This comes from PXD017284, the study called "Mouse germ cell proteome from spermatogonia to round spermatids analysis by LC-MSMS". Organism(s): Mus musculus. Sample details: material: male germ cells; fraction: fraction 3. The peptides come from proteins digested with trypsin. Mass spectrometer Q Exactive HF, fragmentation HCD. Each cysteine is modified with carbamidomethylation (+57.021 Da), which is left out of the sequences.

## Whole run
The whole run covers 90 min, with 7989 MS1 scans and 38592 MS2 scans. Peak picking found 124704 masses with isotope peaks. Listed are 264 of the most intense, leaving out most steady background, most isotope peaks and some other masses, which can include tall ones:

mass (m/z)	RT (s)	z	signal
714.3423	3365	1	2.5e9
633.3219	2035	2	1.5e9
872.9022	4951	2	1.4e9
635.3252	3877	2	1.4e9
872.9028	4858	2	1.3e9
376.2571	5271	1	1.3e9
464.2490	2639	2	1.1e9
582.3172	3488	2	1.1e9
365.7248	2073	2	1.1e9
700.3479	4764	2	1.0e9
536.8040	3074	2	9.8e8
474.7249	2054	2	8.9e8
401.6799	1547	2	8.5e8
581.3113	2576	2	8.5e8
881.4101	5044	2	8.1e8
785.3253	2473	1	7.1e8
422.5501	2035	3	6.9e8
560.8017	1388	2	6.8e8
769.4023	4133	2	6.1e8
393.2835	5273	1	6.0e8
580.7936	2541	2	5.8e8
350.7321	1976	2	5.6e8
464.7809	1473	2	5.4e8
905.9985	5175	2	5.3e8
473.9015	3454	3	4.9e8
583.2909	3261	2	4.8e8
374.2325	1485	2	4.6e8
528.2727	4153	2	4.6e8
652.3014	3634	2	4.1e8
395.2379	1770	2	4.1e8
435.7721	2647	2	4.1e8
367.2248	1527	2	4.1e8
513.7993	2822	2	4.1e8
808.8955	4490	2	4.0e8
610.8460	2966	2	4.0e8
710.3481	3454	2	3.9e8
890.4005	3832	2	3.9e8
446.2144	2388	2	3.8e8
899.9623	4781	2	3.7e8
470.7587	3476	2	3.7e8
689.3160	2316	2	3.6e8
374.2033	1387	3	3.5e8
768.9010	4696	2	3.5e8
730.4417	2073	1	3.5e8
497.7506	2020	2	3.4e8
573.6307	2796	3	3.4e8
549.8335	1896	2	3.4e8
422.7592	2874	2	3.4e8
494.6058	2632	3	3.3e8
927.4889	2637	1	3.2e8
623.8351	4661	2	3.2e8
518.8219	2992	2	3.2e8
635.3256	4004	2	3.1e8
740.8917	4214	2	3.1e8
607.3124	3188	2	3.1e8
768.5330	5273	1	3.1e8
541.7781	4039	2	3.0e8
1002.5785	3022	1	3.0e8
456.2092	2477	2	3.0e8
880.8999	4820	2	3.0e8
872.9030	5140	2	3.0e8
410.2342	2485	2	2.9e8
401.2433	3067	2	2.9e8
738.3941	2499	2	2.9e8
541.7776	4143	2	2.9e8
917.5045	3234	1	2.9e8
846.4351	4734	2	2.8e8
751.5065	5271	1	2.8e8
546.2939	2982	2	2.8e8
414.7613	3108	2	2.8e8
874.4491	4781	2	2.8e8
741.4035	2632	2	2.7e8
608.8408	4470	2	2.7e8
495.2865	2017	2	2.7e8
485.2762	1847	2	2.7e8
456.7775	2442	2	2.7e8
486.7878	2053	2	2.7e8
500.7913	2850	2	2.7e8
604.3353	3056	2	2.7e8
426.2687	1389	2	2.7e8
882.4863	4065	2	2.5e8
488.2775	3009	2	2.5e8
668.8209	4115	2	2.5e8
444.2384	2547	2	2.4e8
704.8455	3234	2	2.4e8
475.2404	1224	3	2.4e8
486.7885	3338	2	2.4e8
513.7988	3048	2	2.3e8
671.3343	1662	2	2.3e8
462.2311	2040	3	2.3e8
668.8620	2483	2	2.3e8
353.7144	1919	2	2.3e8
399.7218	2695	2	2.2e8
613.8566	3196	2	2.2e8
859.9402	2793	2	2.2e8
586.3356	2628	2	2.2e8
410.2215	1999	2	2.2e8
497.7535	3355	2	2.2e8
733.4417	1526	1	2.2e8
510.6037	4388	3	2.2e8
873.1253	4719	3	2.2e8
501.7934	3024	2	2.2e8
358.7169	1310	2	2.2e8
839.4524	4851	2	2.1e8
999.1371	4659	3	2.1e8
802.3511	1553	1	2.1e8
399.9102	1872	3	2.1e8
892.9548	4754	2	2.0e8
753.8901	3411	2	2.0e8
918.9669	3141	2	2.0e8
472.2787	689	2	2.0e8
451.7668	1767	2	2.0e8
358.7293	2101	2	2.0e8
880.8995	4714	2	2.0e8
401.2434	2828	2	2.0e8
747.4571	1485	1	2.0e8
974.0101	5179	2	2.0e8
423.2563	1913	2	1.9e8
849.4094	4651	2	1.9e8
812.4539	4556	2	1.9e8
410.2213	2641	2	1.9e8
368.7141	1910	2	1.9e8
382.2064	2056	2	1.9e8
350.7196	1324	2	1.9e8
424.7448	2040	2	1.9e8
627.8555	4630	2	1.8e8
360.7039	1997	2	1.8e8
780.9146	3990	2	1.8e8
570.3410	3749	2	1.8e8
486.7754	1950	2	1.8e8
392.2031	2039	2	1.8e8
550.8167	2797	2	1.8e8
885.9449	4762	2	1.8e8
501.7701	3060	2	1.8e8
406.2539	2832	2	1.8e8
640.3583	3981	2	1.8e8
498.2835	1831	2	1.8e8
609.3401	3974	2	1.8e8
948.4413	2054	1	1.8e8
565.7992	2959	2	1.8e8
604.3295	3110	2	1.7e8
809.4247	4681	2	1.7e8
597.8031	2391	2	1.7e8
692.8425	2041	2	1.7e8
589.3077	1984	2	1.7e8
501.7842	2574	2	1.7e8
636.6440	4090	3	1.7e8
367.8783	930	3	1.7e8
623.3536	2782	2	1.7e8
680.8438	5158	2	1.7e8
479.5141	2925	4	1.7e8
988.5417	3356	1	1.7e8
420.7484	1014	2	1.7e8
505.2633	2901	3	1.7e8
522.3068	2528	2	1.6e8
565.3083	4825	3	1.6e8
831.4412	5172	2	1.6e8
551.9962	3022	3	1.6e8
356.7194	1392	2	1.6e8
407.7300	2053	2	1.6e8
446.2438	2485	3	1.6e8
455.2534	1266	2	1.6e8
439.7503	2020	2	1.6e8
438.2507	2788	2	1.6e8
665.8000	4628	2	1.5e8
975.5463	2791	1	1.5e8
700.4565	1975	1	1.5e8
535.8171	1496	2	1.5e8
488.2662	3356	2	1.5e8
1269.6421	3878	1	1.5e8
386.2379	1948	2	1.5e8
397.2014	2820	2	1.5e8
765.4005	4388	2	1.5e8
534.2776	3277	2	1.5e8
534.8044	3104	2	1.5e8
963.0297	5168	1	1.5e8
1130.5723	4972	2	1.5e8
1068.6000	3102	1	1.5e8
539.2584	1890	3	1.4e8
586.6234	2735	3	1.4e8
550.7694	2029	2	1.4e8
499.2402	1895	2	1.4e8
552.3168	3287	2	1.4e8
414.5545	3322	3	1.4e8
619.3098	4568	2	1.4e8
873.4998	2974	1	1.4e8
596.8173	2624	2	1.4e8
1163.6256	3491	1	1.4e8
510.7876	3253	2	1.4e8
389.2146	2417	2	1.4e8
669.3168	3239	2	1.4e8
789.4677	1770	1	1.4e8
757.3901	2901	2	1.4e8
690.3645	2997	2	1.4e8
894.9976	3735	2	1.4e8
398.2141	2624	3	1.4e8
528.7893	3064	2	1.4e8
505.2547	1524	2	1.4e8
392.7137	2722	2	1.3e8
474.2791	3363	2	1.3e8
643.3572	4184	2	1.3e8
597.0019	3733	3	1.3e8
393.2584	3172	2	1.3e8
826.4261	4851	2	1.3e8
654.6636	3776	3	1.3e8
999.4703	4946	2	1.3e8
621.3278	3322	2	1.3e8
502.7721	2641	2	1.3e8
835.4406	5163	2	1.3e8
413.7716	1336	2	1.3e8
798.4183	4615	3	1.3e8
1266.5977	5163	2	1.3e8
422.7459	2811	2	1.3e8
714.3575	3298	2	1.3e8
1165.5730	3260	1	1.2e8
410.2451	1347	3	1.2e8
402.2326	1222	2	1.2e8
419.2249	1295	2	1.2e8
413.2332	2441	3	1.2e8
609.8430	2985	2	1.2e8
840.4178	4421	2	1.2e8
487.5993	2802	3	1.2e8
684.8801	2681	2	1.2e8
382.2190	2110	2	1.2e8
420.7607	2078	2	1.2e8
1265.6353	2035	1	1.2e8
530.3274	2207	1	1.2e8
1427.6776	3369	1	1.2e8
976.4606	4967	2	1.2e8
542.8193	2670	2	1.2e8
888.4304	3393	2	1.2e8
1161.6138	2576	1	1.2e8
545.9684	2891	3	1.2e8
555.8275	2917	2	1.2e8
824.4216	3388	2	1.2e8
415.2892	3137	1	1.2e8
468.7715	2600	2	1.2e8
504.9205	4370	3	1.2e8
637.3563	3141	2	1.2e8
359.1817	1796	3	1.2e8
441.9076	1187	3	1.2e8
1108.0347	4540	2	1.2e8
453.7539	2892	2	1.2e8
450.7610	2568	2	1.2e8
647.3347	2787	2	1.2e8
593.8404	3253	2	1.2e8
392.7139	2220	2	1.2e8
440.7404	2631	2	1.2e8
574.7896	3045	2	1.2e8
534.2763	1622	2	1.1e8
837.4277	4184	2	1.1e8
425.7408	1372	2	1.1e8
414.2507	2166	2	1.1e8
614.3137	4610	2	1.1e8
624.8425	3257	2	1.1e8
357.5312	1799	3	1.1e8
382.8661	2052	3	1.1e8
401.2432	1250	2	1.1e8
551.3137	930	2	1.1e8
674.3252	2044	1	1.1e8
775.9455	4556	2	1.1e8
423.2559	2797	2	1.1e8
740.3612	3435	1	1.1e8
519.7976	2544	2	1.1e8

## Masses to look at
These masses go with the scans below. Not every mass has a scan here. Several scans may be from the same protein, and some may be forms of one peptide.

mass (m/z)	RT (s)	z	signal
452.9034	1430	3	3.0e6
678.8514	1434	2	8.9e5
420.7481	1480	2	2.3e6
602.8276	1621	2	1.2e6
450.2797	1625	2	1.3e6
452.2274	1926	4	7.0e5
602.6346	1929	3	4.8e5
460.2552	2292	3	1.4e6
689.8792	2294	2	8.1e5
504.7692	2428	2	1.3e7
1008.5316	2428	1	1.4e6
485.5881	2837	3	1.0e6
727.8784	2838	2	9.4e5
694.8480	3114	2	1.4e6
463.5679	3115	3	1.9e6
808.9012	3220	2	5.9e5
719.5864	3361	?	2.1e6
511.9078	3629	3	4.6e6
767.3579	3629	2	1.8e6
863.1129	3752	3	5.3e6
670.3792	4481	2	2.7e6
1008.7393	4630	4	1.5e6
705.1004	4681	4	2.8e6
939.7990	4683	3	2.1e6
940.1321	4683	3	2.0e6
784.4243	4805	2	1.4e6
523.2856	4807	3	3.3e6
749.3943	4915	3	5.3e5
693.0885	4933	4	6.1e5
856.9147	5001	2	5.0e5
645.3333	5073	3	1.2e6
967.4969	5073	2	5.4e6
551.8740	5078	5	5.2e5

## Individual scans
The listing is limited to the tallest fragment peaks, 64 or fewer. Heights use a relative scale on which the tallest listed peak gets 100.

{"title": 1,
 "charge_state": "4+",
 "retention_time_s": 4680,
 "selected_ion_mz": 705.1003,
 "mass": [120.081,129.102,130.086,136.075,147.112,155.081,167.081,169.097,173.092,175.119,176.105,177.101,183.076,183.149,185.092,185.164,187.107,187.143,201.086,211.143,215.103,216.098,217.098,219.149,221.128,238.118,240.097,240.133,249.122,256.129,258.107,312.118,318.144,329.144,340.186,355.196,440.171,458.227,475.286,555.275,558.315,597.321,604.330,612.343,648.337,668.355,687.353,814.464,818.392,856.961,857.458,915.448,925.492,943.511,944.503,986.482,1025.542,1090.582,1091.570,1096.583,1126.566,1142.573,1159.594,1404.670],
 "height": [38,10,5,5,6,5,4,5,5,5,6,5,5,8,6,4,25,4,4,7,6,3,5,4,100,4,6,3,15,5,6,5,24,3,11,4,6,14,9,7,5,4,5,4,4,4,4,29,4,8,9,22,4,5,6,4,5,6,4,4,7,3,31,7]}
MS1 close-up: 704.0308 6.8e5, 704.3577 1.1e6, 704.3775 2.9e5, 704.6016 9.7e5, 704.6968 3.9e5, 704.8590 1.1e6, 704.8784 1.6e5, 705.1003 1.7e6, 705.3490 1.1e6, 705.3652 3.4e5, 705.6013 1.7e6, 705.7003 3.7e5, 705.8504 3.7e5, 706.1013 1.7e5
Possible identities:
1. EAEQLVFPLEKEPSSFAPMEHVFR (0.90)
Source protein: U3 small nucleolar RNA-associated protein 14 homolog A (Utp14a, Q640M1)
Peak annotations:
  120.081 immonium F
  173.092 a2
  175.119 y1
  183.076 b2-H2O
  201.086 b2
  312.118 b3-H2O
  329.144 internal-AEQ
  340.186 internal-PLE
  355.196 internal-KEP
  440.171 b4-H2O
  458.227 y7^2+
  558.315 y4
  597.321 internal-PLEKE
  687.353 y5
  818.392 y6
  915.448 y7
  986.482 y8
  1404.670 y12

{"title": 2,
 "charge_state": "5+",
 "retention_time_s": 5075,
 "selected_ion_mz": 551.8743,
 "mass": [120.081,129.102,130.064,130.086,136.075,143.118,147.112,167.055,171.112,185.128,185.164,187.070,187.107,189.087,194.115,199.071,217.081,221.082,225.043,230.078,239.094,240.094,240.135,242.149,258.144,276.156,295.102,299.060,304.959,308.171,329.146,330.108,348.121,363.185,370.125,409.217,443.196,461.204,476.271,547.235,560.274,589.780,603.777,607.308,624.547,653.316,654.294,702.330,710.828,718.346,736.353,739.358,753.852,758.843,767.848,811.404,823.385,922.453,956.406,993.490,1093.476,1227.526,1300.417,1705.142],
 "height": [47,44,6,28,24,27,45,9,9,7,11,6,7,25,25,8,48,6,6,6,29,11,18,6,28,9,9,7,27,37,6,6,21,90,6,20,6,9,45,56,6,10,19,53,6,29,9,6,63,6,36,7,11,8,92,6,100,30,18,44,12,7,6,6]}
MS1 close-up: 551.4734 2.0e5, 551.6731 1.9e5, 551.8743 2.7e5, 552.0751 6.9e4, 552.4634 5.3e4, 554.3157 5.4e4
Possible identities:
1. IGHTGMETEHIVDNILAVSEMLSEK isolated at M+2 (0.99)
Source protein: Ribosomal L1 domain-containing protein 1 (Rsl1d1, Q8BVY0)
Peak annotations:
  129.102 y1-H2O
  130.086 y1-NH3
  143.118 a2
  147.112 y1
  171.112 b2
  185.128 internal-LA
  187.107 internal-VS
  189.087 internal-SE-CO
  199.071 internal-SE-H2O
  217.081 internal-SE
  230.078 internal-DN
  258.144 y2-H2O
  276.156 y2
  308.171 b3
  329.146 internal-VDN
  348.121 internal-SEM
  363.185 y3
  409.217 b4
  461.204 internal-SEML
  476.271 y4
  547.235 b10^2+
  603.777 b11^2+
  607.308 y5
  653.316 b12^2+
  710.828 b13^2+
  718.346 y6-H2O
  736.353 y6
  758.843 b14-H2O^2+
  767.848 b14^2+
  823.385 y7
  922.453 y8
  956.406 b9
  993.490 y9
  1093.476 b10

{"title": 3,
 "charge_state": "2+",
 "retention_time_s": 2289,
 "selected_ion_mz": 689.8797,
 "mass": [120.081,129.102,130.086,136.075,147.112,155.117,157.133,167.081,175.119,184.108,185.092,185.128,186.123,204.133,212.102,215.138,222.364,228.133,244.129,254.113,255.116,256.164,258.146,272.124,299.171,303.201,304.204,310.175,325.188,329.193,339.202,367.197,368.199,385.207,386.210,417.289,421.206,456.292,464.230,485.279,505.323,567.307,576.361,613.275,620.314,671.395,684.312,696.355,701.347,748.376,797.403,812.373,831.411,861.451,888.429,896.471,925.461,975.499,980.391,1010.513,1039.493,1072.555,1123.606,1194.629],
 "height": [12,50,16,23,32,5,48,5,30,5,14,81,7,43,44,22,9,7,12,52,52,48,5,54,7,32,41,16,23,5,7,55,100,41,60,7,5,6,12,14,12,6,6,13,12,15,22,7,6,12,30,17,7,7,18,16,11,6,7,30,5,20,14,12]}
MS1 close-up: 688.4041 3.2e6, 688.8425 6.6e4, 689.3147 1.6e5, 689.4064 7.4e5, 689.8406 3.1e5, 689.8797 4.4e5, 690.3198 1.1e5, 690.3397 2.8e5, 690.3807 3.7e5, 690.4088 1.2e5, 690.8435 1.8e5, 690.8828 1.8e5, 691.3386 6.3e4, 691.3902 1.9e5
Possible identities:
1. LAALNVTEKEYK (0.99)
Source protein: Small subunit processome component 20 homolog (Utp20, Q5XG71)
Peak annotations:
  129.102 y1-H2O
  130.086 y1-NH3
  136.075 immonium Y
  147.112 y1
  157.133 a2
  185.128 b2
  256.164 b3
  299.171 internal-ALN
  310.175 y2
  421.206 y3-H2O
  567.307 y4
  696.355 y5
  797.403 y6
  896.471 y7
  1010.513 y8
  1123.606 y9
  1194.629 y10

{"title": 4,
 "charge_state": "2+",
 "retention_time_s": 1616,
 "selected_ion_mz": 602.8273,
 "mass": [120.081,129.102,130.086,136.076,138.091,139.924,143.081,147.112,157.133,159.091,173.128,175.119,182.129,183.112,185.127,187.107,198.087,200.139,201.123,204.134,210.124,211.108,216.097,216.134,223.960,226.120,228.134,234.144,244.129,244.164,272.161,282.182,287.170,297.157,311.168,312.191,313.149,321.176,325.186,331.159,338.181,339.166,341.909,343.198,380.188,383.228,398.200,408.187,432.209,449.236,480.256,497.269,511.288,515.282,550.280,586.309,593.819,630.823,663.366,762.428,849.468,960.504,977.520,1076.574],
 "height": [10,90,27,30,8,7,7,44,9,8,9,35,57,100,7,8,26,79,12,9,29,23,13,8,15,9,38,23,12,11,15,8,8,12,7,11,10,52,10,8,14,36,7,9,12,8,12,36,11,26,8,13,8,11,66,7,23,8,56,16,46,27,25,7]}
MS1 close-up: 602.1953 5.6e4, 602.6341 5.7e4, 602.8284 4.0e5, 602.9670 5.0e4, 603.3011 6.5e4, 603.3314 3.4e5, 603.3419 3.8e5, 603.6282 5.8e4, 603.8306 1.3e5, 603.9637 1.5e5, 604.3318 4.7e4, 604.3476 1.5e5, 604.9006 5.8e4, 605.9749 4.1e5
Possible identities:
1. QVQSVLTQSSK (0.99)
Source protein: Dynein axonemal assembly factor 9 (Dnaaf9, Q7TT23)
Peak annotations:
  129.102 y1-H2O
  130.086 y1-NH3
  147.112 y1
  187.107 internal-SV
  198.087 internal-QS-H2O
  200.139 a2
  210.124 b2-H2O
  211.108 b2-NH3
  216.097 internal-QS
  216.134 y2-H2O
  228.134 b2
  234.144 y2
  321.176 y3
  325.186 internal-LTQ-H2O
  338.181 b3-H2O
  339.166 b3-NH3
  343.198 internal-LTQ
  432.209 y4-NH3
  449.236 y4
  480.256 y9-H2O^2+
  550.280 y5
  593.819 prec-H2O^2+
  663.366 y6
  762.428 y7
  849.468 y8
  960.504 y9-NH3
  977.520 y9

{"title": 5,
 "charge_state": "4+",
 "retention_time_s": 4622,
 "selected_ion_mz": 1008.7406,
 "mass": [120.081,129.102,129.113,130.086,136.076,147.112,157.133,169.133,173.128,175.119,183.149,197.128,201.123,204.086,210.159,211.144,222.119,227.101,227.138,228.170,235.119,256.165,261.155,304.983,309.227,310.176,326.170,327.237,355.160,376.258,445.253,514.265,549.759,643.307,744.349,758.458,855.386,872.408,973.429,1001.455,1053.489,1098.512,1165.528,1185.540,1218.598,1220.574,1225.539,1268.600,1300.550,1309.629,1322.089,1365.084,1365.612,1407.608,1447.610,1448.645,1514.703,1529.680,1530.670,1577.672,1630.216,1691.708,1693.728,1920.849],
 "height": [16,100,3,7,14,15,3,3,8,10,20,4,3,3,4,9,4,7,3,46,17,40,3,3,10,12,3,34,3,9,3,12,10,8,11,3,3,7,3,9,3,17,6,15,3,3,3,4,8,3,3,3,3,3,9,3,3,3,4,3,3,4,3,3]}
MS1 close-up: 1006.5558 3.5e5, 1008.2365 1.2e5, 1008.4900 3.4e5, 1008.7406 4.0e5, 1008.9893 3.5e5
Possible identities:
1. VKVPLPHSILSESSDVCLFTKDEFDSPEQTEGFYK isolated at M+3 (0.99)
Source protein: Ribosomal L1 domain-containing protein 1 (Rsl1d1, Q8BVY0)
Peak annotations:
  120.081 immonium F
  129.102 y1-H2O
  130.086 y1-NH3
  136.076 immonium Y
  147.112 y1
  169.133 internal-VP-CO
  173.128 internal-SI-CO
  197.128 internal-VP
  201.123 internal-SI
  210.159 b2-H2O
  211.144 b2-NH3
  227.101 internal-PE
  228.170 b2
  235.119 internal-PH
  309.227 b3-H2O
  310.176 y2
  327.237 b3
  355.160 internal-PEQ
  445.253 internal-PLPH
  514.265 y4
  549.759 y9^2+
  643.307 y5
  744.349 y6
  855.386 y7-NH3
  872.408 y7
  1001.455 y8
  1098.512 y9
  1185.540 y10
  1300.550 y11
  1365.084 y23^2+
  1447.610 y12
  1529.680 y26^2+
  1691.708 y14
  1920.849 y16

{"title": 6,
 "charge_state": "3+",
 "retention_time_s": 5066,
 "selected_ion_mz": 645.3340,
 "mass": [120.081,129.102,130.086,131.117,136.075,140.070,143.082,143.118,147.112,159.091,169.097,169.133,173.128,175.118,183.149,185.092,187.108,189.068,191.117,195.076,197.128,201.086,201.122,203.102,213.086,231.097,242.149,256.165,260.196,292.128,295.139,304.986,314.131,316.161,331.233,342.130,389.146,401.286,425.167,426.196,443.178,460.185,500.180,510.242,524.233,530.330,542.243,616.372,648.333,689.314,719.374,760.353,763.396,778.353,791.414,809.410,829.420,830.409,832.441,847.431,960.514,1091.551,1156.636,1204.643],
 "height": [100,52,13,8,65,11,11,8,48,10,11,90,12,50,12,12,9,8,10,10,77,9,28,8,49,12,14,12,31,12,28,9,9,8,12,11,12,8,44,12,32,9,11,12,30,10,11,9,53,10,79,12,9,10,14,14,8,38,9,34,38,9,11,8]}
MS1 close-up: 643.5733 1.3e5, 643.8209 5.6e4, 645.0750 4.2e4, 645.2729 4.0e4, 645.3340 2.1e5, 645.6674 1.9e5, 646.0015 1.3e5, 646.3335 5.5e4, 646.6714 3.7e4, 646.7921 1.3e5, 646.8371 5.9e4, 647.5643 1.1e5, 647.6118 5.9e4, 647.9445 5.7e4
Possible identities:
1. ETETVFAPVIQAGMEALK (0.99)
Source protein: SEC24 homolog C, COPII coat complex component (Sec24c, G3X972)
Peak annotations:
  120.081 immonium F
  129.102 y1-H2O
  130.086 y1-NH3
  147.112 y1
  169.097 internal-AP
  169.133 internal-PV-CO
  173.128 internal-TV-CO
  189.068 internal-GM
  197.128 internal-PV
  201.086 internal-EA
  201.122 internal-TV
  203.102 a2
  213.086 b2-H2O
  231.097 b2
  242.149 internal-IQ
  260.196 y2
  316.161 y6-NH3^2+
  331.233 y3
  342.130 b3-H2O
  389.146 internal-AGME
  443.178 b4-H2O
  542.243 b5-H2O
  648.333 y6
  689.314 b6-H2O
  719.374 y7
  760.353 b7-H2O
  778.353 b7
  829.420 y8-H2O
  830.409 y8-NH3
  847.431 y8
  960.514 y9
  1156.636 y11

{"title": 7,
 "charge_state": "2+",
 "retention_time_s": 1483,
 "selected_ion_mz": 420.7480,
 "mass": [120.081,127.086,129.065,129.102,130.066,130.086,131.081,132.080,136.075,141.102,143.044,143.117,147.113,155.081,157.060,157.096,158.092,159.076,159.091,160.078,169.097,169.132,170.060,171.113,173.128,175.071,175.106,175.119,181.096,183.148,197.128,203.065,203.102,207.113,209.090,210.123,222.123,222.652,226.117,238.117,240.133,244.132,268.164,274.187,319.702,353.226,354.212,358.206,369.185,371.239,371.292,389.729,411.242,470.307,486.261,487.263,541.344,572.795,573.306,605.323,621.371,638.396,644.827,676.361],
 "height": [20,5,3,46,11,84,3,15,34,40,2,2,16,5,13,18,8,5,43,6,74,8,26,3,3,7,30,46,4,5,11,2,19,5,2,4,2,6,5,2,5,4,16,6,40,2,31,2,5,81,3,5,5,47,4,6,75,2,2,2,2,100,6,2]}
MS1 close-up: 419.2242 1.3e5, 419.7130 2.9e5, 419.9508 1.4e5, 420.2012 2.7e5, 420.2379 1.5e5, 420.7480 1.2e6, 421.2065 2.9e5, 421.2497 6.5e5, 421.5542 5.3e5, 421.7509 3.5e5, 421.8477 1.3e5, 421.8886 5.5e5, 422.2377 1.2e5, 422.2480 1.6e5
Possible identities:
1. TTPAVPVR (0.99)
Source protein: Sororin (Cdca5, Q9CPY3)
Peak annotations:
  141.102 internal-PA-CO
  143.117 internal-AV-CO
  158.092 y1-NH3
  169.097 internal-PA
  169.132 internal-VP-CO
  171.113 internal-AV
  175.106 a2
  175.119 y1
  197.128 internal-VP
  203.102 b2
  268.164 internal-PAV
  274.187 y2
  319.702 y6^2+
  353.226 y3-H2O
  354.212 y3-NH3
  371.239 y3
  470.307 y4
  541.344 y5
  621.371 y6-NH3
  638.396 y6

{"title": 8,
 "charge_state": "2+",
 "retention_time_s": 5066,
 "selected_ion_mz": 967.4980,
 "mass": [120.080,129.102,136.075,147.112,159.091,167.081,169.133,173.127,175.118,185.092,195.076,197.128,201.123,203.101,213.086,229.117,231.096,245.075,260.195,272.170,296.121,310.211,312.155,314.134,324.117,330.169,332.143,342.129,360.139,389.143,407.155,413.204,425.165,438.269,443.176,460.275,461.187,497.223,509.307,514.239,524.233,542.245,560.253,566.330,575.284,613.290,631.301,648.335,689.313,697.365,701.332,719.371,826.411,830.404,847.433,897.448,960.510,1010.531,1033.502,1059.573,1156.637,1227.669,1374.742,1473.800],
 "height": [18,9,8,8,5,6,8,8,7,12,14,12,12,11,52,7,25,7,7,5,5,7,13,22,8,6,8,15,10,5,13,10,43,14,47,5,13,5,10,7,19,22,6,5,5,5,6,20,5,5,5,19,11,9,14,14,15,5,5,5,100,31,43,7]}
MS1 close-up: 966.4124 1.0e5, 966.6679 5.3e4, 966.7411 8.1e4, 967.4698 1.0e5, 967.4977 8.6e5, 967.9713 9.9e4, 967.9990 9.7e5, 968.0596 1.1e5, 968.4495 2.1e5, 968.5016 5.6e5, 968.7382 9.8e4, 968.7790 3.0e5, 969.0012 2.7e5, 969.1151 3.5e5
The same neutral mass as scan 6, at another charge and at about the same time. Shared peaks include that scan's b2, y1, y2, y6, y7, y8, y9 and y11.
Possible identities:
1. ETETVFAPVIQAGMEALK (0.99)
Source protein: SEC24 homolog C, COPII coat complex component (Sec24c, G3X972)
Peak annotations:
  120.080 immonium F
  129.102 y1-H2O
  147.112 y1
  169.133 internal-PV-CO
  173.127 internal-TV-CO
  197.128 internal-PV
  201.123 internal-TV
  203.101 a2
  213.086 b2-H2O
  231.096 b2
  260.195 y2
  310.211 internal-PVI
  332.143 a3
  342.129 b3-H2O
  360.139 b3
  438.269 internal-PVIQ
  443.176 b4-H2O
  460.275 y4
  461.187 b4
  509.307 internal-PVIQA
  542.245 b5-H2O
  560.253 b5
  566.330 internal-PVIQAG
  631.301 y6-NH3
  648.335 y6
  689.313 b6-H2O
  719.371 y7
  830.404 y8-NH3
  847.433 y8
  960.510 y9
  1059.573 y10
  1156.637 y11
  1227.669 y12
  1374.742 y13
  1473.800 y14

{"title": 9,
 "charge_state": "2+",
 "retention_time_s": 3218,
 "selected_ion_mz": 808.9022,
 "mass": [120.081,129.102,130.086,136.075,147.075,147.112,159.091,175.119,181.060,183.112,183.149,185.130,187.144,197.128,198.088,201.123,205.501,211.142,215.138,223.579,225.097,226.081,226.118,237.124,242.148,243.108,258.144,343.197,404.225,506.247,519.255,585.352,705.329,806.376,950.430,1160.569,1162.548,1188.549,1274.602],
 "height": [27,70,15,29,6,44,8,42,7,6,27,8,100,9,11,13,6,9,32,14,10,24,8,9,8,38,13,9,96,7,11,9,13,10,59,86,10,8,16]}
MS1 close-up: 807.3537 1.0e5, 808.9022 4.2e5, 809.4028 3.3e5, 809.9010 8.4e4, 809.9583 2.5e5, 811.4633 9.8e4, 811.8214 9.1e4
Possible identities:
1. TIQNPIGSTWN(deam)TQR (0.99)
Source protein: U3 small nucleolar RNA-associated protein 14 homolog A (Utp14a, Q640M1)
Peak annotations:
  159.091 immonium W
  175.119 y1
  183.149 internal-PI-CO
  187.144 a2
  197.128 b2-H2O
  211.142 internal-PI
  215.138 b2
  242.148 internal-IQ
  243.108 internal-QN
  258.144 internal-IGS
  343.197 b3
  404.225 y3
  519.255 y4
  705.329 y5
  806.376 y6
  950.430 y8
  1160.569 y10
  1274.602 y11

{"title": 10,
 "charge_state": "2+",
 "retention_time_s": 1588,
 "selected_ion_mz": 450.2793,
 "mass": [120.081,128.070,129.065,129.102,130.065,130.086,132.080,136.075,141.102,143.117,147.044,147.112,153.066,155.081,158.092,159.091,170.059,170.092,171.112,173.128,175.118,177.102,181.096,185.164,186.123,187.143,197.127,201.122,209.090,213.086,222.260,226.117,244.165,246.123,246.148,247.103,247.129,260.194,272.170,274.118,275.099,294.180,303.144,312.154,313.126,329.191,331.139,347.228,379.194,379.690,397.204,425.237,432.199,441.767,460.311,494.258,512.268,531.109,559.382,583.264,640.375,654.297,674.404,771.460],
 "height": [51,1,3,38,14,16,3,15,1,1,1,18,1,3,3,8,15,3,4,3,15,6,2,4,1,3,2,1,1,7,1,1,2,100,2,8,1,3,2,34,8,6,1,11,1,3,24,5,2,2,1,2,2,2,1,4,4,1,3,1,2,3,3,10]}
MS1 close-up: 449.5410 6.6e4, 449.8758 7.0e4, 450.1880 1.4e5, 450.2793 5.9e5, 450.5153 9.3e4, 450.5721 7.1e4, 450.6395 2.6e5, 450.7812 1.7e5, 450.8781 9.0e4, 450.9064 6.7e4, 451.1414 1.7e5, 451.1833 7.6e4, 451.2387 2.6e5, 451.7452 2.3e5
Possible identities:
1. KPDVISIK (0.90)
Source protein: Protein downstream neighbor of Son (Donson, Q9QXP4)
Peak annotations:
  129.102 y1-H2O
  130.086 y1-NH3
  147.112 y1
  260.194 y2
  329.191 y6-NH3^2+
  347.228 y3
  441.767 prec-NH3^2+
  460.311 y4
  559.382 y5
  640.375 b6
  674.404 y6
  771.460 y7

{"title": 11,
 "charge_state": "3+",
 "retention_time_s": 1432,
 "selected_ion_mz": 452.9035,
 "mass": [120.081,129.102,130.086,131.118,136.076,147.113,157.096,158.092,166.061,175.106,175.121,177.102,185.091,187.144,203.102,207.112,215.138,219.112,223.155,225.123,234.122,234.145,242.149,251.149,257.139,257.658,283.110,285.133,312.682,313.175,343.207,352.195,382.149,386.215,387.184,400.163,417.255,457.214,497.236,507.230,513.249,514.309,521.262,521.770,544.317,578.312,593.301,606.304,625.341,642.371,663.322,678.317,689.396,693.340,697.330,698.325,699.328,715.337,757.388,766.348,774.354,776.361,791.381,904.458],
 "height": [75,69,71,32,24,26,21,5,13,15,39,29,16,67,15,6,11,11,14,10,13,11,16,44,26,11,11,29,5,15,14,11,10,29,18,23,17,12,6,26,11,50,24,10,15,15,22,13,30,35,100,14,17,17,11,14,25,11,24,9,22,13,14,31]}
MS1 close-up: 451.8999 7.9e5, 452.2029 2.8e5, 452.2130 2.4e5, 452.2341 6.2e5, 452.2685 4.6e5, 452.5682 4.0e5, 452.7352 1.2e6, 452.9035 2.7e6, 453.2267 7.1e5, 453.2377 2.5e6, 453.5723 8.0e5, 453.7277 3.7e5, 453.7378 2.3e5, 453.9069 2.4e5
Possible identities:
1. TTLHFDQPNRK (0.99)
Source protein: RAB11-binding protein RELCH (Relch, Q148V7)
Peak annotations:
  120.081 immonium F
  129.102 y1-H2O
  130.086 y1-NH3
  147.113 y1
  175.106 a2
  185.091 b2-H2O
  203.102 b2
  257.658 y4^2+
  313.175 y5-NH3^2+
  352.195 internal-TLH
  400.163 internal-HFD
  417.255 y3
  514.309 y4
  521.262 y8^2+
  625.341 y5-NH3
  642.371 y5
  697.330 b6-H2O
  715.337 b6
  757.388 y6
  904.458 y7

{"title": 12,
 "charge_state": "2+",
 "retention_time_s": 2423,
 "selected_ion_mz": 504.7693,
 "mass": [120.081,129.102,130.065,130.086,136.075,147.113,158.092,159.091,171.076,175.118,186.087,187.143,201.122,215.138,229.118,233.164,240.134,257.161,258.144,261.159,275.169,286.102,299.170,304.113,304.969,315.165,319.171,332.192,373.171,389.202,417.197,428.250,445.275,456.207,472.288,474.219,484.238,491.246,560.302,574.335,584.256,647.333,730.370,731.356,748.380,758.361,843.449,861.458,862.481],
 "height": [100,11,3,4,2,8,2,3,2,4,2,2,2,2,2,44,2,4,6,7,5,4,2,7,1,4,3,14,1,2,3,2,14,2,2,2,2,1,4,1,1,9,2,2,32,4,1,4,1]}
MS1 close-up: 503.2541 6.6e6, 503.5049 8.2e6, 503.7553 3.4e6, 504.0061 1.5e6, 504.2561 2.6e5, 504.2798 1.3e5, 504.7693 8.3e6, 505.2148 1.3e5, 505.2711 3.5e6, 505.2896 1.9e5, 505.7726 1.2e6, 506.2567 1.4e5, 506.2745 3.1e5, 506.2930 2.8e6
Possible identities:
1. FLTSDLGQK (0.99)
Source protein: Small subunit processome component 20 homolog (Utp20, Q5XG71)
Peak annotations:
  120.081 immonium F
  129.102 y1-H2O
  130.086 y1-NH3
  147.113 y1
  158.092 internal-GQ-CO
  186.087 internal-GQ
  187.143 internal-LT-CO
  201.122 internal-DL-CO
  215.138 internal-LT
  229.118 internal-DL
  233.164 a2
  257.161 y2-H2O
  258.144 y2-NH3
  261.159 b2
  275.169 y2
  286.102 internal-TSD-H2O
  299.170 internal-LGQ
  304.113 internal-TSD
  315.165 y3-NH3
  332.192 y3
  373.171 internal-SDLG
  417.197 internal-LTSD
  428.250 y4-NH3
  445.275 y4
  560.302 y5
  647.333 y6
  730.370 y7-H2O
  731.356 y7-NH3
  748.380 y7
  843.449 y8-H2O
  861.458 y8

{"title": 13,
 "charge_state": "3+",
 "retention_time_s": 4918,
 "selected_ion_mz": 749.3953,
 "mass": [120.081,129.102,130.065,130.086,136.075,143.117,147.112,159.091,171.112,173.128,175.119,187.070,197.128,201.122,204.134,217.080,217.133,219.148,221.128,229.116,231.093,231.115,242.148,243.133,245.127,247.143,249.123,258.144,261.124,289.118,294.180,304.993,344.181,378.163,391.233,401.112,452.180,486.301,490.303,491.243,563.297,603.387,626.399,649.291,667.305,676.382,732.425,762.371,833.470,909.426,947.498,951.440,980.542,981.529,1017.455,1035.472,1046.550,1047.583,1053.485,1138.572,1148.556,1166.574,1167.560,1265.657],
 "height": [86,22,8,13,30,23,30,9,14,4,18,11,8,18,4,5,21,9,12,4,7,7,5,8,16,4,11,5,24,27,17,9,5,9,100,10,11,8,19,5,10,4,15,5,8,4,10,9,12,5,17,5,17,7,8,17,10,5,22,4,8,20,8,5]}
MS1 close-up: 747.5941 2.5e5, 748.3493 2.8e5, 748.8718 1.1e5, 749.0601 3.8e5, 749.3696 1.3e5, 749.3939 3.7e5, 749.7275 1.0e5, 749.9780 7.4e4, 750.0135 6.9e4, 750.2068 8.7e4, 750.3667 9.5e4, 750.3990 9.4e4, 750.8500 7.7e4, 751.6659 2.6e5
Possible identities:
1. EVAEHTLESGLVFTELVPFK isolated at M+1 (0.99)
Source protein: Dynein axonemal assembly factor 9 (Dnaaf9, Q7TT23)
Peak annotations:
  120.081 immonium F
  129.102 y1-H2O
  130.086 y1-NH3
  143.117 internal-VA-CO
  147.112 y1
  171.112 internal-VA
  197.128 internal-VP
  201.122 a2
  217.080 internal-ES
  217.133 internal-PF-CO
  219.148 internal-VF-CO
  221.128 internal-FT-CO
  229.116 b2
  243.133 internal-LE
  245.127 internal-PF
  247.143 internal-VF
  249.123 internal-FT
  258.144 internal-SGL
  294.180 y2
  344.181 internal-TLE
  378.163 internal-FTE
  391.233 y3
  490.303 y4
  603.387 y5
  649.291 b6-H2O
  667.305 b6
  732.425 y6
  762.371 b7-H2O
  833.470 y7
  909.426 b8
  980.542 y8
  1035.472 b10-H2O
  1053.485 b10
  1138.572 a11
  1148.556 b11-H2O
  1166.574 b11
  1265.657 b12

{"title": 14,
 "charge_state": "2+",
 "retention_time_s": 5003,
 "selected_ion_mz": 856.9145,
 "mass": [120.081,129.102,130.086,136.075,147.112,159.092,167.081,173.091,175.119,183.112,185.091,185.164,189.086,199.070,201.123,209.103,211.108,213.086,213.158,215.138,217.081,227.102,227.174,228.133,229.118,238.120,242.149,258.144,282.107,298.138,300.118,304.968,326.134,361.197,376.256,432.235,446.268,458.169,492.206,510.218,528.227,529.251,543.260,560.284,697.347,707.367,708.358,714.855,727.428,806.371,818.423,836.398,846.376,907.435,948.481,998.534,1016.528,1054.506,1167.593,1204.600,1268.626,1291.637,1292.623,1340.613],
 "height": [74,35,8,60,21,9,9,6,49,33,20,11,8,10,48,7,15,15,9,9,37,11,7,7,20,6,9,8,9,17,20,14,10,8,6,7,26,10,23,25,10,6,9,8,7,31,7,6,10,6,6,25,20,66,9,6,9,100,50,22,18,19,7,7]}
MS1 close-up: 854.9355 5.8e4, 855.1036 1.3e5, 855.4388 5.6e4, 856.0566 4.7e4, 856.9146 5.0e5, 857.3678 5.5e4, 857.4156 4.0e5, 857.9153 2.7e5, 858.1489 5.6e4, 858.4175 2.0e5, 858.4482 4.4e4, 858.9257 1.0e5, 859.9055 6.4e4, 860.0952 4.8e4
Possible identities:
1. EVDTTLFAEFQAWR (0.99)
Source protein: Guanine nucleotide exchange factor for Rab-3A (Rab3il1, Q8VDV3)
Peak annotations:
  120.081 immonium F
  159.092 immonium W
  175.119 y1
  189.086 internal-DT-CO
  199.070 internal-DT-H2O
  201.123 a2
  211.108 b2-H2O
  215.138 internal-TL
  217.081 internal-DT
  229.118 b2
  326.134 b3-H2O
  361.197 y2
  432.235 y3
  528.227 b5-H2O
  543.260 y4-NH3
  560.284 y4
  707.367 y5
  836.398 y6
  907.435 y7
  1054.506 y8
  1167.593 y9
  1268.626 y10

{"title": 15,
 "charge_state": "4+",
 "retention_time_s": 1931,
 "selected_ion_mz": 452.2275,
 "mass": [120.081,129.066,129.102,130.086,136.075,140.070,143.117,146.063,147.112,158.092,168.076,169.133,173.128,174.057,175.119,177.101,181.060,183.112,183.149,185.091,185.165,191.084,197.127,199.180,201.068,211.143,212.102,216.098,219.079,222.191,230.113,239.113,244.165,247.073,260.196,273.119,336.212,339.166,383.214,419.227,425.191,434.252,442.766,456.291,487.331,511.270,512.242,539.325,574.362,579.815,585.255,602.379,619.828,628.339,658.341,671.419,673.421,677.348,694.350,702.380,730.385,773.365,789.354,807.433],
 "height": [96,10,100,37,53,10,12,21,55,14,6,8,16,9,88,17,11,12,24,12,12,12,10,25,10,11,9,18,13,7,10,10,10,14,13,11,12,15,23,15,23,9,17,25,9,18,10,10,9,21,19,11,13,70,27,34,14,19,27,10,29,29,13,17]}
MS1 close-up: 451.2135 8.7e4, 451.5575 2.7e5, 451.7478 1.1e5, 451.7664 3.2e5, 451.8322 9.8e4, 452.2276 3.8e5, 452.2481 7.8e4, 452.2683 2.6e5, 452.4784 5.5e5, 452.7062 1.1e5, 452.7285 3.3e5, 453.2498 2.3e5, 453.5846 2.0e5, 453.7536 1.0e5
Possible identities:
1. MSQGFPSERDPSALKR (0.99)
Source protein: Eukaryotic translation initiation factor 4 gamma 3 (Eif4g3, Q80XI3)
Peak annotations:
  120.081 immonium F
  158.092 y1-NH3
  175.119 y1
  191.084 a2
  201.068 b2-H2O
  219.079 b2
  273.119 internal-SQG
  336.212 y6^2+
  419.227 y11^3+
  487.331 y4
  574.362 y5
  579.815 y10^2+
  619.828 y11-NH3^2+
  628.339 y11^2+
  671.419 y6
  730.385 y13^2+

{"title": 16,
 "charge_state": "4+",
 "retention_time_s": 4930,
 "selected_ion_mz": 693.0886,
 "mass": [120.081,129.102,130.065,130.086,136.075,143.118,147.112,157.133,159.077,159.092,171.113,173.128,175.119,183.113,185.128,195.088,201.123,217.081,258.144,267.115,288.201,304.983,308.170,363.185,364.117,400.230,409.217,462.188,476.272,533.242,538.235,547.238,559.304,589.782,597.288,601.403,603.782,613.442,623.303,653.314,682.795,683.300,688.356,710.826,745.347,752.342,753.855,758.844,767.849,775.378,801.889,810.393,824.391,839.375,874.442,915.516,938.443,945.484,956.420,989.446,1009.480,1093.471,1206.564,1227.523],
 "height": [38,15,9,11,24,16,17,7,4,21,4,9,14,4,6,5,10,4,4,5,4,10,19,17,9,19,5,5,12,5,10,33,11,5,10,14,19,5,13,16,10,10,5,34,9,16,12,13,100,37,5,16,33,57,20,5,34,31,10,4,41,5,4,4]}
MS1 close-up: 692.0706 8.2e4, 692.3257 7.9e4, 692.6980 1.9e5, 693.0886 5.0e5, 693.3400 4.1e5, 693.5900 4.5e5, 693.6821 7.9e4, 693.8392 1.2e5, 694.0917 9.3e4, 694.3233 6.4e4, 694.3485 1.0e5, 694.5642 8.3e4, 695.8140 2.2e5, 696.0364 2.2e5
Possible identities:
1. IGHTGMETEHIVDNILAVSEM(ox)LSEK (0.99)
Source protein: Ribosomal L1 domain-containing protein 1 (Rsl1d1, Q8BVY0)
Peak annotations:
  129.102 y1-H2O
  130.086 y1-NH3
  143.118 a2
  147.112 y1
  157.133 internal-LA-CO
  159.077 internal-TG
  171.113 b2
  173.128 internal-LS-CO
  183.113 internal-LS-H2O
  185.128 internal-LA
  195.088 internal-GH
  201.123 internal-LS
  217.081 internal-SE
  258.144 y2-H2O
  308.170 b3
  363.185 y3
  364.117 internal-SEM(ox)
  409.217 b4
  476.272 y4
  538.235 b10-H2O^2+
  547.238 b10^2+
  559.304 y5-CH4SO
  597.288 b6
  603.782 b11^2+
  623.303 y5
  653.314 b12^2+
  710.826 b13^2+
  752.342 y6
  758.844 b14-H2O^2+
  767.849 b14^2+
  775.378 y7-CH4SO
  824.391 b15^2+
  839.375 y7
  938.443 y8
  945.484 y9-CH4SO
  956.420 b9
  1009.480 y9
  1093.471 b10
  1206.564 b11

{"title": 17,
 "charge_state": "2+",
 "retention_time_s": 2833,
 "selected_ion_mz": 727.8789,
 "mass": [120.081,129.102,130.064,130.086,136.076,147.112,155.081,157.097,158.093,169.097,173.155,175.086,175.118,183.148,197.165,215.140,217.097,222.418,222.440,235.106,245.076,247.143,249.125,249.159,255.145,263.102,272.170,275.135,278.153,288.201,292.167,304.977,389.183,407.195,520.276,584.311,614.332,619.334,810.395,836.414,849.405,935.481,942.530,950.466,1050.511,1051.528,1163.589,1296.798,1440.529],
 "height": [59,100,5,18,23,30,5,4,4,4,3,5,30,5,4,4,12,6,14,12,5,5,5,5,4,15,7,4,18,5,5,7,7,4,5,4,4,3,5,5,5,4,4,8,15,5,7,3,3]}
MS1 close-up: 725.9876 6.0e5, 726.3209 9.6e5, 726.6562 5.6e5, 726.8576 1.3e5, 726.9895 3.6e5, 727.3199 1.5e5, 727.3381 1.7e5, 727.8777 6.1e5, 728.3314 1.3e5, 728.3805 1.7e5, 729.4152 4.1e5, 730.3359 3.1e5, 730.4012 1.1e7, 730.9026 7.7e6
Possible identities:
1. KYITNTDVLEMK (0.99)
Source protein: Transmembrane emp24 domain-containing protein 5 (Tmed5, Q9CXE7)
Peak annotations:
  129.102 y1-H2O
  130.086 y1-NH3
  136.076 immonium Y
  147.112 y1
  275.135 b2-NH3
  278.153 y2
  292.167 b2
  389.183 y3-H2O
  407.195 y3
  520.276 y4
  836.414 b7
  935.481 b8
  1050.511 y9
  1163.589 y10

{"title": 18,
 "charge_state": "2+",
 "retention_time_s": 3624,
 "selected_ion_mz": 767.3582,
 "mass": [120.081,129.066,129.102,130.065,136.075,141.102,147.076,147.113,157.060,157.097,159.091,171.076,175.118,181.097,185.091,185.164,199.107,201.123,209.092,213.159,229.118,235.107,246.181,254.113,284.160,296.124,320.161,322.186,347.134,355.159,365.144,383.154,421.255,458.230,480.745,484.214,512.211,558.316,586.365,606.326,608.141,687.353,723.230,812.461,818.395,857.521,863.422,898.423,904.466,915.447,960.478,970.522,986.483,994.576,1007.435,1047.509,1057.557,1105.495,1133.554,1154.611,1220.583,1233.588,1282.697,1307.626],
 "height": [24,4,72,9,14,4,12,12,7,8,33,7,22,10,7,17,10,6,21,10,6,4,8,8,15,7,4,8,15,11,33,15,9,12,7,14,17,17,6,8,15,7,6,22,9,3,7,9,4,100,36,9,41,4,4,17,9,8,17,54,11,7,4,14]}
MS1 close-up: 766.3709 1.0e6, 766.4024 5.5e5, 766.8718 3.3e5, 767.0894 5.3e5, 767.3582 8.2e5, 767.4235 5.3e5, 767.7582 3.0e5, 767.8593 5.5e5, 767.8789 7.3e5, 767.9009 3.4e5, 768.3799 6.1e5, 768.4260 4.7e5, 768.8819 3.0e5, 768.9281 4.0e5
Against scan 1, the neutral mass is about 1283.67 Da lighter. The peaks in common include that scan's y1, y4, y5, y6, y7, y7^2+ and y8.
Possible identities:
1. EPSSFAPMEHVFR (0.99)
Source protein: U3 small nucleolar RNA-associated protein 14 homolog A (Utp14a, Q640M1)
Peak annotations:
  120.081 immonium F
  175.118 y1
  199.107 a2
  209.092 b2-H2O
  296.124 b3-H2O
  322.186 y2
  383.154 b4-H2O
  421.255 y3
  458.230 y7^2+
  558.316 y4
  687.353 y5
  818.395 y6
  898.423 y7-NH3
  915.447 y7
  986.483 y8
  1133.554 y9
  1220.583 y10
  1307.626 y11
Further peaks fit a co-eluting peptide: TSLWSPGAEAGTMVK (2+, m/z 767.88): y1 147.113, y2 246.181, y6 606.326, y9 863.422, y10 960.478, y11 1047.509, y12 1233.588

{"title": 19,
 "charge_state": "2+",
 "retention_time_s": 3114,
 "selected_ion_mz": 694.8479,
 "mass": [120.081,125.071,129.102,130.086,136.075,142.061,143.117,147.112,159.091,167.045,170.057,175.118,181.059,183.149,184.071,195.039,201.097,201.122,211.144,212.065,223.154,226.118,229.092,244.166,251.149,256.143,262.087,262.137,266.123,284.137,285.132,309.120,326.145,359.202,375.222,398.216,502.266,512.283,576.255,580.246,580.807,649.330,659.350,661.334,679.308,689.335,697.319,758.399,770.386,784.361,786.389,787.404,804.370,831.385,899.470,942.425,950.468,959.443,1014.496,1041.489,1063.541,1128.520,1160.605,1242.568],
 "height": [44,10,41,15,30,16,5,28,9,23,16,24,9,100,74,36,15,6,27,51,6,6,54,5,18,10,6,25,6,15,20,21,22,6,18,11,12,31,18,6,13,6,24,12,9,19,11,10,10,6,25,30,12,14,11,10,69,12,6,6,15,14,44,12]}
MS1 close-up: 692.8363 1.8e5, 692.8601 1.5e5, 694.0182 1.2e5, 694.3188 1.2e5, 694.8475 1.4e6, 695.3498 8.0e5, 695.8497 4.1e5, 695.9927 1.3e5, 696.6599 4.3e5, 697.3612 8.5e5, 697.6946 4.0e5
Possible identities:
1. NNPIYQFHIDK (0.99)
Source protein: Calpain-7 (Capn7, Q9R1S8)
Peak annotations:
  120.081 immonium F
  129.102 y1-H2O
  130.086 y1-NH3
  136.075 immonium Y
  147.112 y1
  183.149 internal-PI-CO
  201.097 a2
  211.144 internal-PI
  212.065 b2-NH3
  223.154 internal-HI-CO
  229.092 b2
  251.149 internal-HI
  262.137 y2
  285.132 internal-FH
  309.120 b3-NH3
  326.145 b3
  375.222 y3
  398.216 internal-FHI
  502.266 internal-PIYQ
  512.283 y4
  576.255 internal-YQFH
  580.807 y9^2+
  649.330 internal-PIYQF
  659.350 y5
  770.386 y6-NH3
  786.389 internal-PIYQFH
  787.404 y6
  950.468 y7
  1063.541 y8
  1160.605 y9

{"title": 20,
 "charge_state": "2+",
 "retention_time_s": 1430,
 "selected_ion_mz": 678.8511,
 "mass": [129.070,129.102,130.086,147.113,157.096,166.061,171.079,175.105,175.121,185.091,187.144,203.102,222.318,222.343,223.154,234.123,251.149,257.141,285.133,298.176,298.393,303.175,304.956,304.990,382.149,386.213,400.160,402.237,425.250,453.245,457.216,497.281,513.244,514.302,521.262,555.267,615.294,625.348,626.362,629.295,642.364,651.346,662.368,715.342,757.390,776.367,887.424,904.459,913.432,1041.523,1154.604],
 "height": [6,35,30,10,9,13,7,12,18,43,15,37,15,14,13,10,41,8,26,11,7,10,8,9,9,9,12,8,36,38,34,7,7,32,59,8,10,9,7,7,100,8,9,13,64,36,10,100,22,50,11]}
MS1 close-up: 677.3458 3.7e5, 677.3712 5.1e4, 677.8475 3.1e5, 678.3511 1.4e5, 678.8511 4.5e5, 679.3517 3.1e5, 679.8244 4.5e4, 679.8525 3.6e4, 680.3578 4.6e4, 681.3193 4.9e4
Same neutral mass as scan 11, at another charge and at about the same time. The peaks in common include scan 11's b2, b6, y1, y4, y5, y6, y7 and y8^2+.
Possible identities:
1. TTLHFDQPNRK (0.99)
Source protein: RAB11-binding protein RELCH (Relch, Q148V7)
Peak annotations:
  129.102 y1-H2O
  130.086 y1-NH3
  147.113 y1
  175.105 a2
  185.091 b2-H2O
  203.102 b2
  223.154 internal-LH-CO
  251.149 internal-LH
  257.141 internal-HF-CO
  285.133 internal-HF
  298.176 b3-H2O
  400.160 internal-HFD
  425.250 a4
  453.245 b4
  497.281 y4-NH3
  513.244 internal-LHFD
  514.302 y4
  521.262 y8^2+
  625.348 y5-NH3
  642.364 y5
  715.342 b6
  757.390 y6
  887.424 y7-NH3
  904.459 y7
  1041.523 y8
  1154.604 y9

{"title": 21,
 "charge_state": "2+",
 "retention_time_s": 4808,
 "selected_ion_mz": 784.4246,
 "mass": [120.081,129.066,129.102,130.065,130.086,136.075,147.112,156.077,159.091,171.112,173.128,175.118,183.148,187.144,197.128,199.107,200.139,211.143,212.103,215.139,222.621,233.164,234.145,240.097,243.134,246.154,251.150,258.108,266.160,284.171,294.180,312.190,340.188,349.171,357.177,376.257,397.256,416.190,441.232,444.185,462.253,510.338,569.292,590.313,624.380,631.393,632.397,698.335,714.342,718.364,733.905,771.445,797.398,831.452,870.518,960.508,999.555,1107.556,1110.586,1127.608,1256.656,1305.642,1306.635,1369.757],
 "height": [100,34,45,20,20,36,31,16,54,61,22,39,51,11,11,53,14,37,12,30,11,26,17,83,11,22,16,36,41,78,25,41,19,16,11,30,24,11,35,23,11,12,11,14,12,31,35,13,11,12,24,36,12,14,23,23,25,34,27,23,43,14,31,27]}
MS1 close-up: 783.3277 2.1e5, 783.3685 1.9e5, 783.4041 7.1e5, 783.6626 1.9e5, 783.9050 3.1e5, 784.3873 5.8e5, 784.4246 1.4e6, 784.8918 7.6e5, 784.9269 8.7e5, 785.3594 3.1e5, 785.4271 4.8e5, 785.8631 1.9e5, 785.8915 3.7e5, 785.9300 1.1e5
Possible identities:
1. TPLEQEVFNLLHK (0.99)
Source protein: U3 small nucleolar RNA-associated protein 14 homolog A (Utp14a, Q640M1) (or a close relative)
Peak annotations:
  120.081 immonium F
  129.102 y1-H2O
  130.086 y1-NH3
  147.112 y1
  171.112 a2
  183.148 internal-PL-CO
  199.107 b2
  211.143 internal-PL
  215.139 internal-LE-CO
  240.097 internal-EQ-H2O
  243.134 internal-LE
  251.150 internal-LH
  258.108 internal-EQ
  266.160 y2-H2O
  284.171 y2
  294.180 b3-H2O
  312.190 b3
  340.188 internal-PLE
  357.177 internal-QEV
  397.256 y3
  441.232 b4
  510.338 y4
  569.292 b5
  624.380 y5
  698.335 b6
  733.905 y12^2+
  771.445 y6
  797.398 b7
  870.518 y7
  999.555 y8
  1110.586 y9-NH3
  1127.608 y9
  1256.656 y10
  1369.757 y11

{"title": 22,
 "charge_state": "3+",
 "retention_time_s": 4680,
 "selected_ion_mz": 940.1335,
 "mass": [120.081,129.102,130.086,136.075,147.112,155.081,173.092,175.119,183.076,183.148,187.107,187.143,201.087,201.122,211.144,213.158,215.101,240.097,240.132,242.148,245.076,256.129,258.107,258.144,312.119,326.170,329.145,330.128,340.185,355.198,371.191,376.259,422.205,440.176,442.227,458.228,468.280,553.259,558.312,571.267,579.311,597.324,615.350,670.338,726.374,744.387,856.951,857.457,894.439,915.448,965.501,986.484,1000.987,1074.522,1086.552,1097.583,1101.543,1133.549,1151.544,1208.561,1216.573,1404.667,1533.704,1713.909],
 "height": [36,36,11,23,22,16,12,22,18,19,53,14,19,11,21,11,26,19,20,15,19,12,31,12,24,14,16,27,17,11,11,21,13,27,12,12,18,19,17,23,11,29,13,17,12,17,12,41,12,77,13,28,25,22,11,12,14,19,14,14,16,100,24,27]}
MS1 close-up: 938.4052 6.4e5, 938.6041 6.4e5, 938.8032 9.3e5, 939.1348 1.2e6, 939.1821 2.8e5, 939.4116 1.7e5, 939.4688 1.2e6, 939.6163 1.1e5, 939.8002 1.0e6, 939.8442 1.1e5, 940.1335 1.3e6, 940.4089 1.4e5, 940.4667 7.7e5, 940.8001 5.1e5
Possible identities:
1. EAEQLVFPLEKEPSSFAPMEHVFR isolated at M+1 (0.99)
Source protein: U3 small nucleolar RNA-associated protein 14 homolog A (Utp14a, Q640M1)
Peak annotations:
  120.081 immonium F
  173.092 a2
  175.119 y1
  183.076 b2-H2O
  183.148 internal-PL-CO
  201.087 b2
  211.144 internal-PL
  213.158 internal-LV
  240.097 internal-EQ-H2O
  240.132 internal-EK-H2O
  242.148 internal-QL
  258.107 internal-EQ
  258.144 internal-EK
  312.119 b3-H2O
  329.145 internal-AEQ
  330.128 b3
  340.185 internal-PLE
  355.198 internal-KEP
  371.191 internal-EQL
  440.176 b4-H2O
  442.227 internal-AEQL
  458.228 y7^2+
  468.280 internal-PLEK
  553.259 b5-H2O
  558.312 y4
  571.267 b5
  597.324 internal-PLEKE
  670.338 b6
  915.448 y7
  986.484 y8
  1000.987 y17^2+
  1074.522 y18^2+
  1133.549 y9
  1404.667 y12
  1533.704 y13

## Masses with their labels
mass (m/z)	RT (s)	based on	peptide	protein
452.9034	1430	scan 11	TTLHFDQPNRK	Relch
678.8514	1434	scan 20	TTLHFDQPNRK	Relch
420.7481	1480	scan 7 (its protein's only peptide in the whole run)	TTPAVPVR	Cdca5 (rests on one peptide)
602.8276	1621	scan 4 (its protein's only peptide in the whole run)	QVQSVLTQSSK	Dnaaf9 (rests on one peptide)
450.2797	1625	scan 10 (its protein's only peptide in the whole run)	KPDVISIK	Donson (rests on one peptide)
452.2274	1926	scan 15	MSQGFPSERDPSALKR	Eif4g3
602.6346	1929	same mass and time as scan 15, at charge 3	MSQGFPSERDPSALKR	Eif4g3
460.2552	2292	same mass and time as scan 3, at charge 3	LAALNVTEKEYK	Utp20
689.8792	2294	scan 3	LAALNVTEKEYK	Utp20
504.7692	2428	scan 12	FLTSDLGQK	Utp20
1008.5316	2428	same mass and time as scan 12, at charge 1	FLTSDLGQK	Utp20
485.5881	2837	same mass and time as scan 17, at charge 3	KYITNTDVLEMK	Tmed5
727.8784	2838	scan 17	KYITNTDVLEMK	Tmed5
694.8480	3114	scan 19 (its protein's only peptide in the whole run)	NNPIYQFHIDK	Capn7 (rests on one peptide)
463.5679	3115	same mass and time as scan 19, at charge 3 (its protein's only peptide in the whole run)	NNPIYQFHIDK	Capn7 (rests on one peptide)
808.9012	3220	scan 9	TIQNPIGSTWN(deam)TQR	Utp14a
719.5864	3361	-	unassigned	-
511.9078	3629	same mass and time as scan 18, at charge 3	EPSSFAPMEHVFR	Utp14a
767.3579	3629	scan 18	EPSSFAPMEHVFR	Utp14a
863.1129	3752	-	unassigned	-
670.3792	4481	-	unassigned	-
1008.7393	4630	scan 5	VKVPLPHSILSESSDVCLFTKDEFDSPEQTEGFYK isolated at M+3	Rsl1d1
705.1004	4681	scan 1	EAEQLVFPLEKEPSSFAPMEHVFR	Utp14a
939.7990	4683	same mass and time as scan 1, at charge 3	EAEQLVFPLEKEPSSFAPMEHVFR	Utp14a
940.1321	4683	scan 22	EAEQLVFPLEKEPSSFAPMEHVFR isolated at M+1	Utp14a
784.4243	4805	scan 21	TPLEQEVFNLLHK	Utp14a (or a close relative)
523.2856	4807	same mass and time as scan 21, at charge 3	TPLEQEVFNLLHK	Utp14a (or a close relative)
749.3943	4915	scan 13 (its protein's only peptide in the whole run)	EVAEHTLESGLVFTELVPFK isolated at M+1	Dnaaf9 (rests on one peptide)
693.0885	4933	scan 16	IGHTGMETEHIVDNILAVSEM(ox)LSEK	Rsl1d1
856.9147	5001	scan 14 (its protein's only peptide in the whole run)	EVDTTLFAEFQAWR	Rab3il1 (rests on one peptide)
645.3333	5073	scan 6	ETETVFAPVIQAGMEALK	Sec24c
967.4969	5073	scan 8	ETETVFAPVIQAGMEALK	Sec24c
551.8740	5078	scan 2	IGHTGMETEHIVDNILAVSEMLSEK isolated at M+2	Rsl1d1

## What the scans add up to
- Scans 1, 9, 18, 21 and 22: 4 peptides of U3 small nucleolar RNA-associated protein 14 homolog A (Utp14a, Q640M1). These scans cover residues 153-176, 182-194 and 695-708 of its 767 residues. 1 of the peptides could also come from a close relative.
- Scans 2, 5 and 16: 2 peptides of Ribosomal L1 domain-containing protein 1 (Rsl1d1, Q8BVY0). These scans cover residues 80-114 and 215-239 of its 452 residues.
- Scans 3 and 12: 2 peptides of Small subunit processome component 20 homolog (Utp20, Q5XG71). These scans cover residues 1503-1514 and 2520-2528 of its 2788 residues.
- Scans 4 and 13: 2 peptides of Dynein axonemal assembly factor 9 (Dnaaf9, Q7TT23). These scans cover residues 34-44 and 399-418 of its 1179 residues.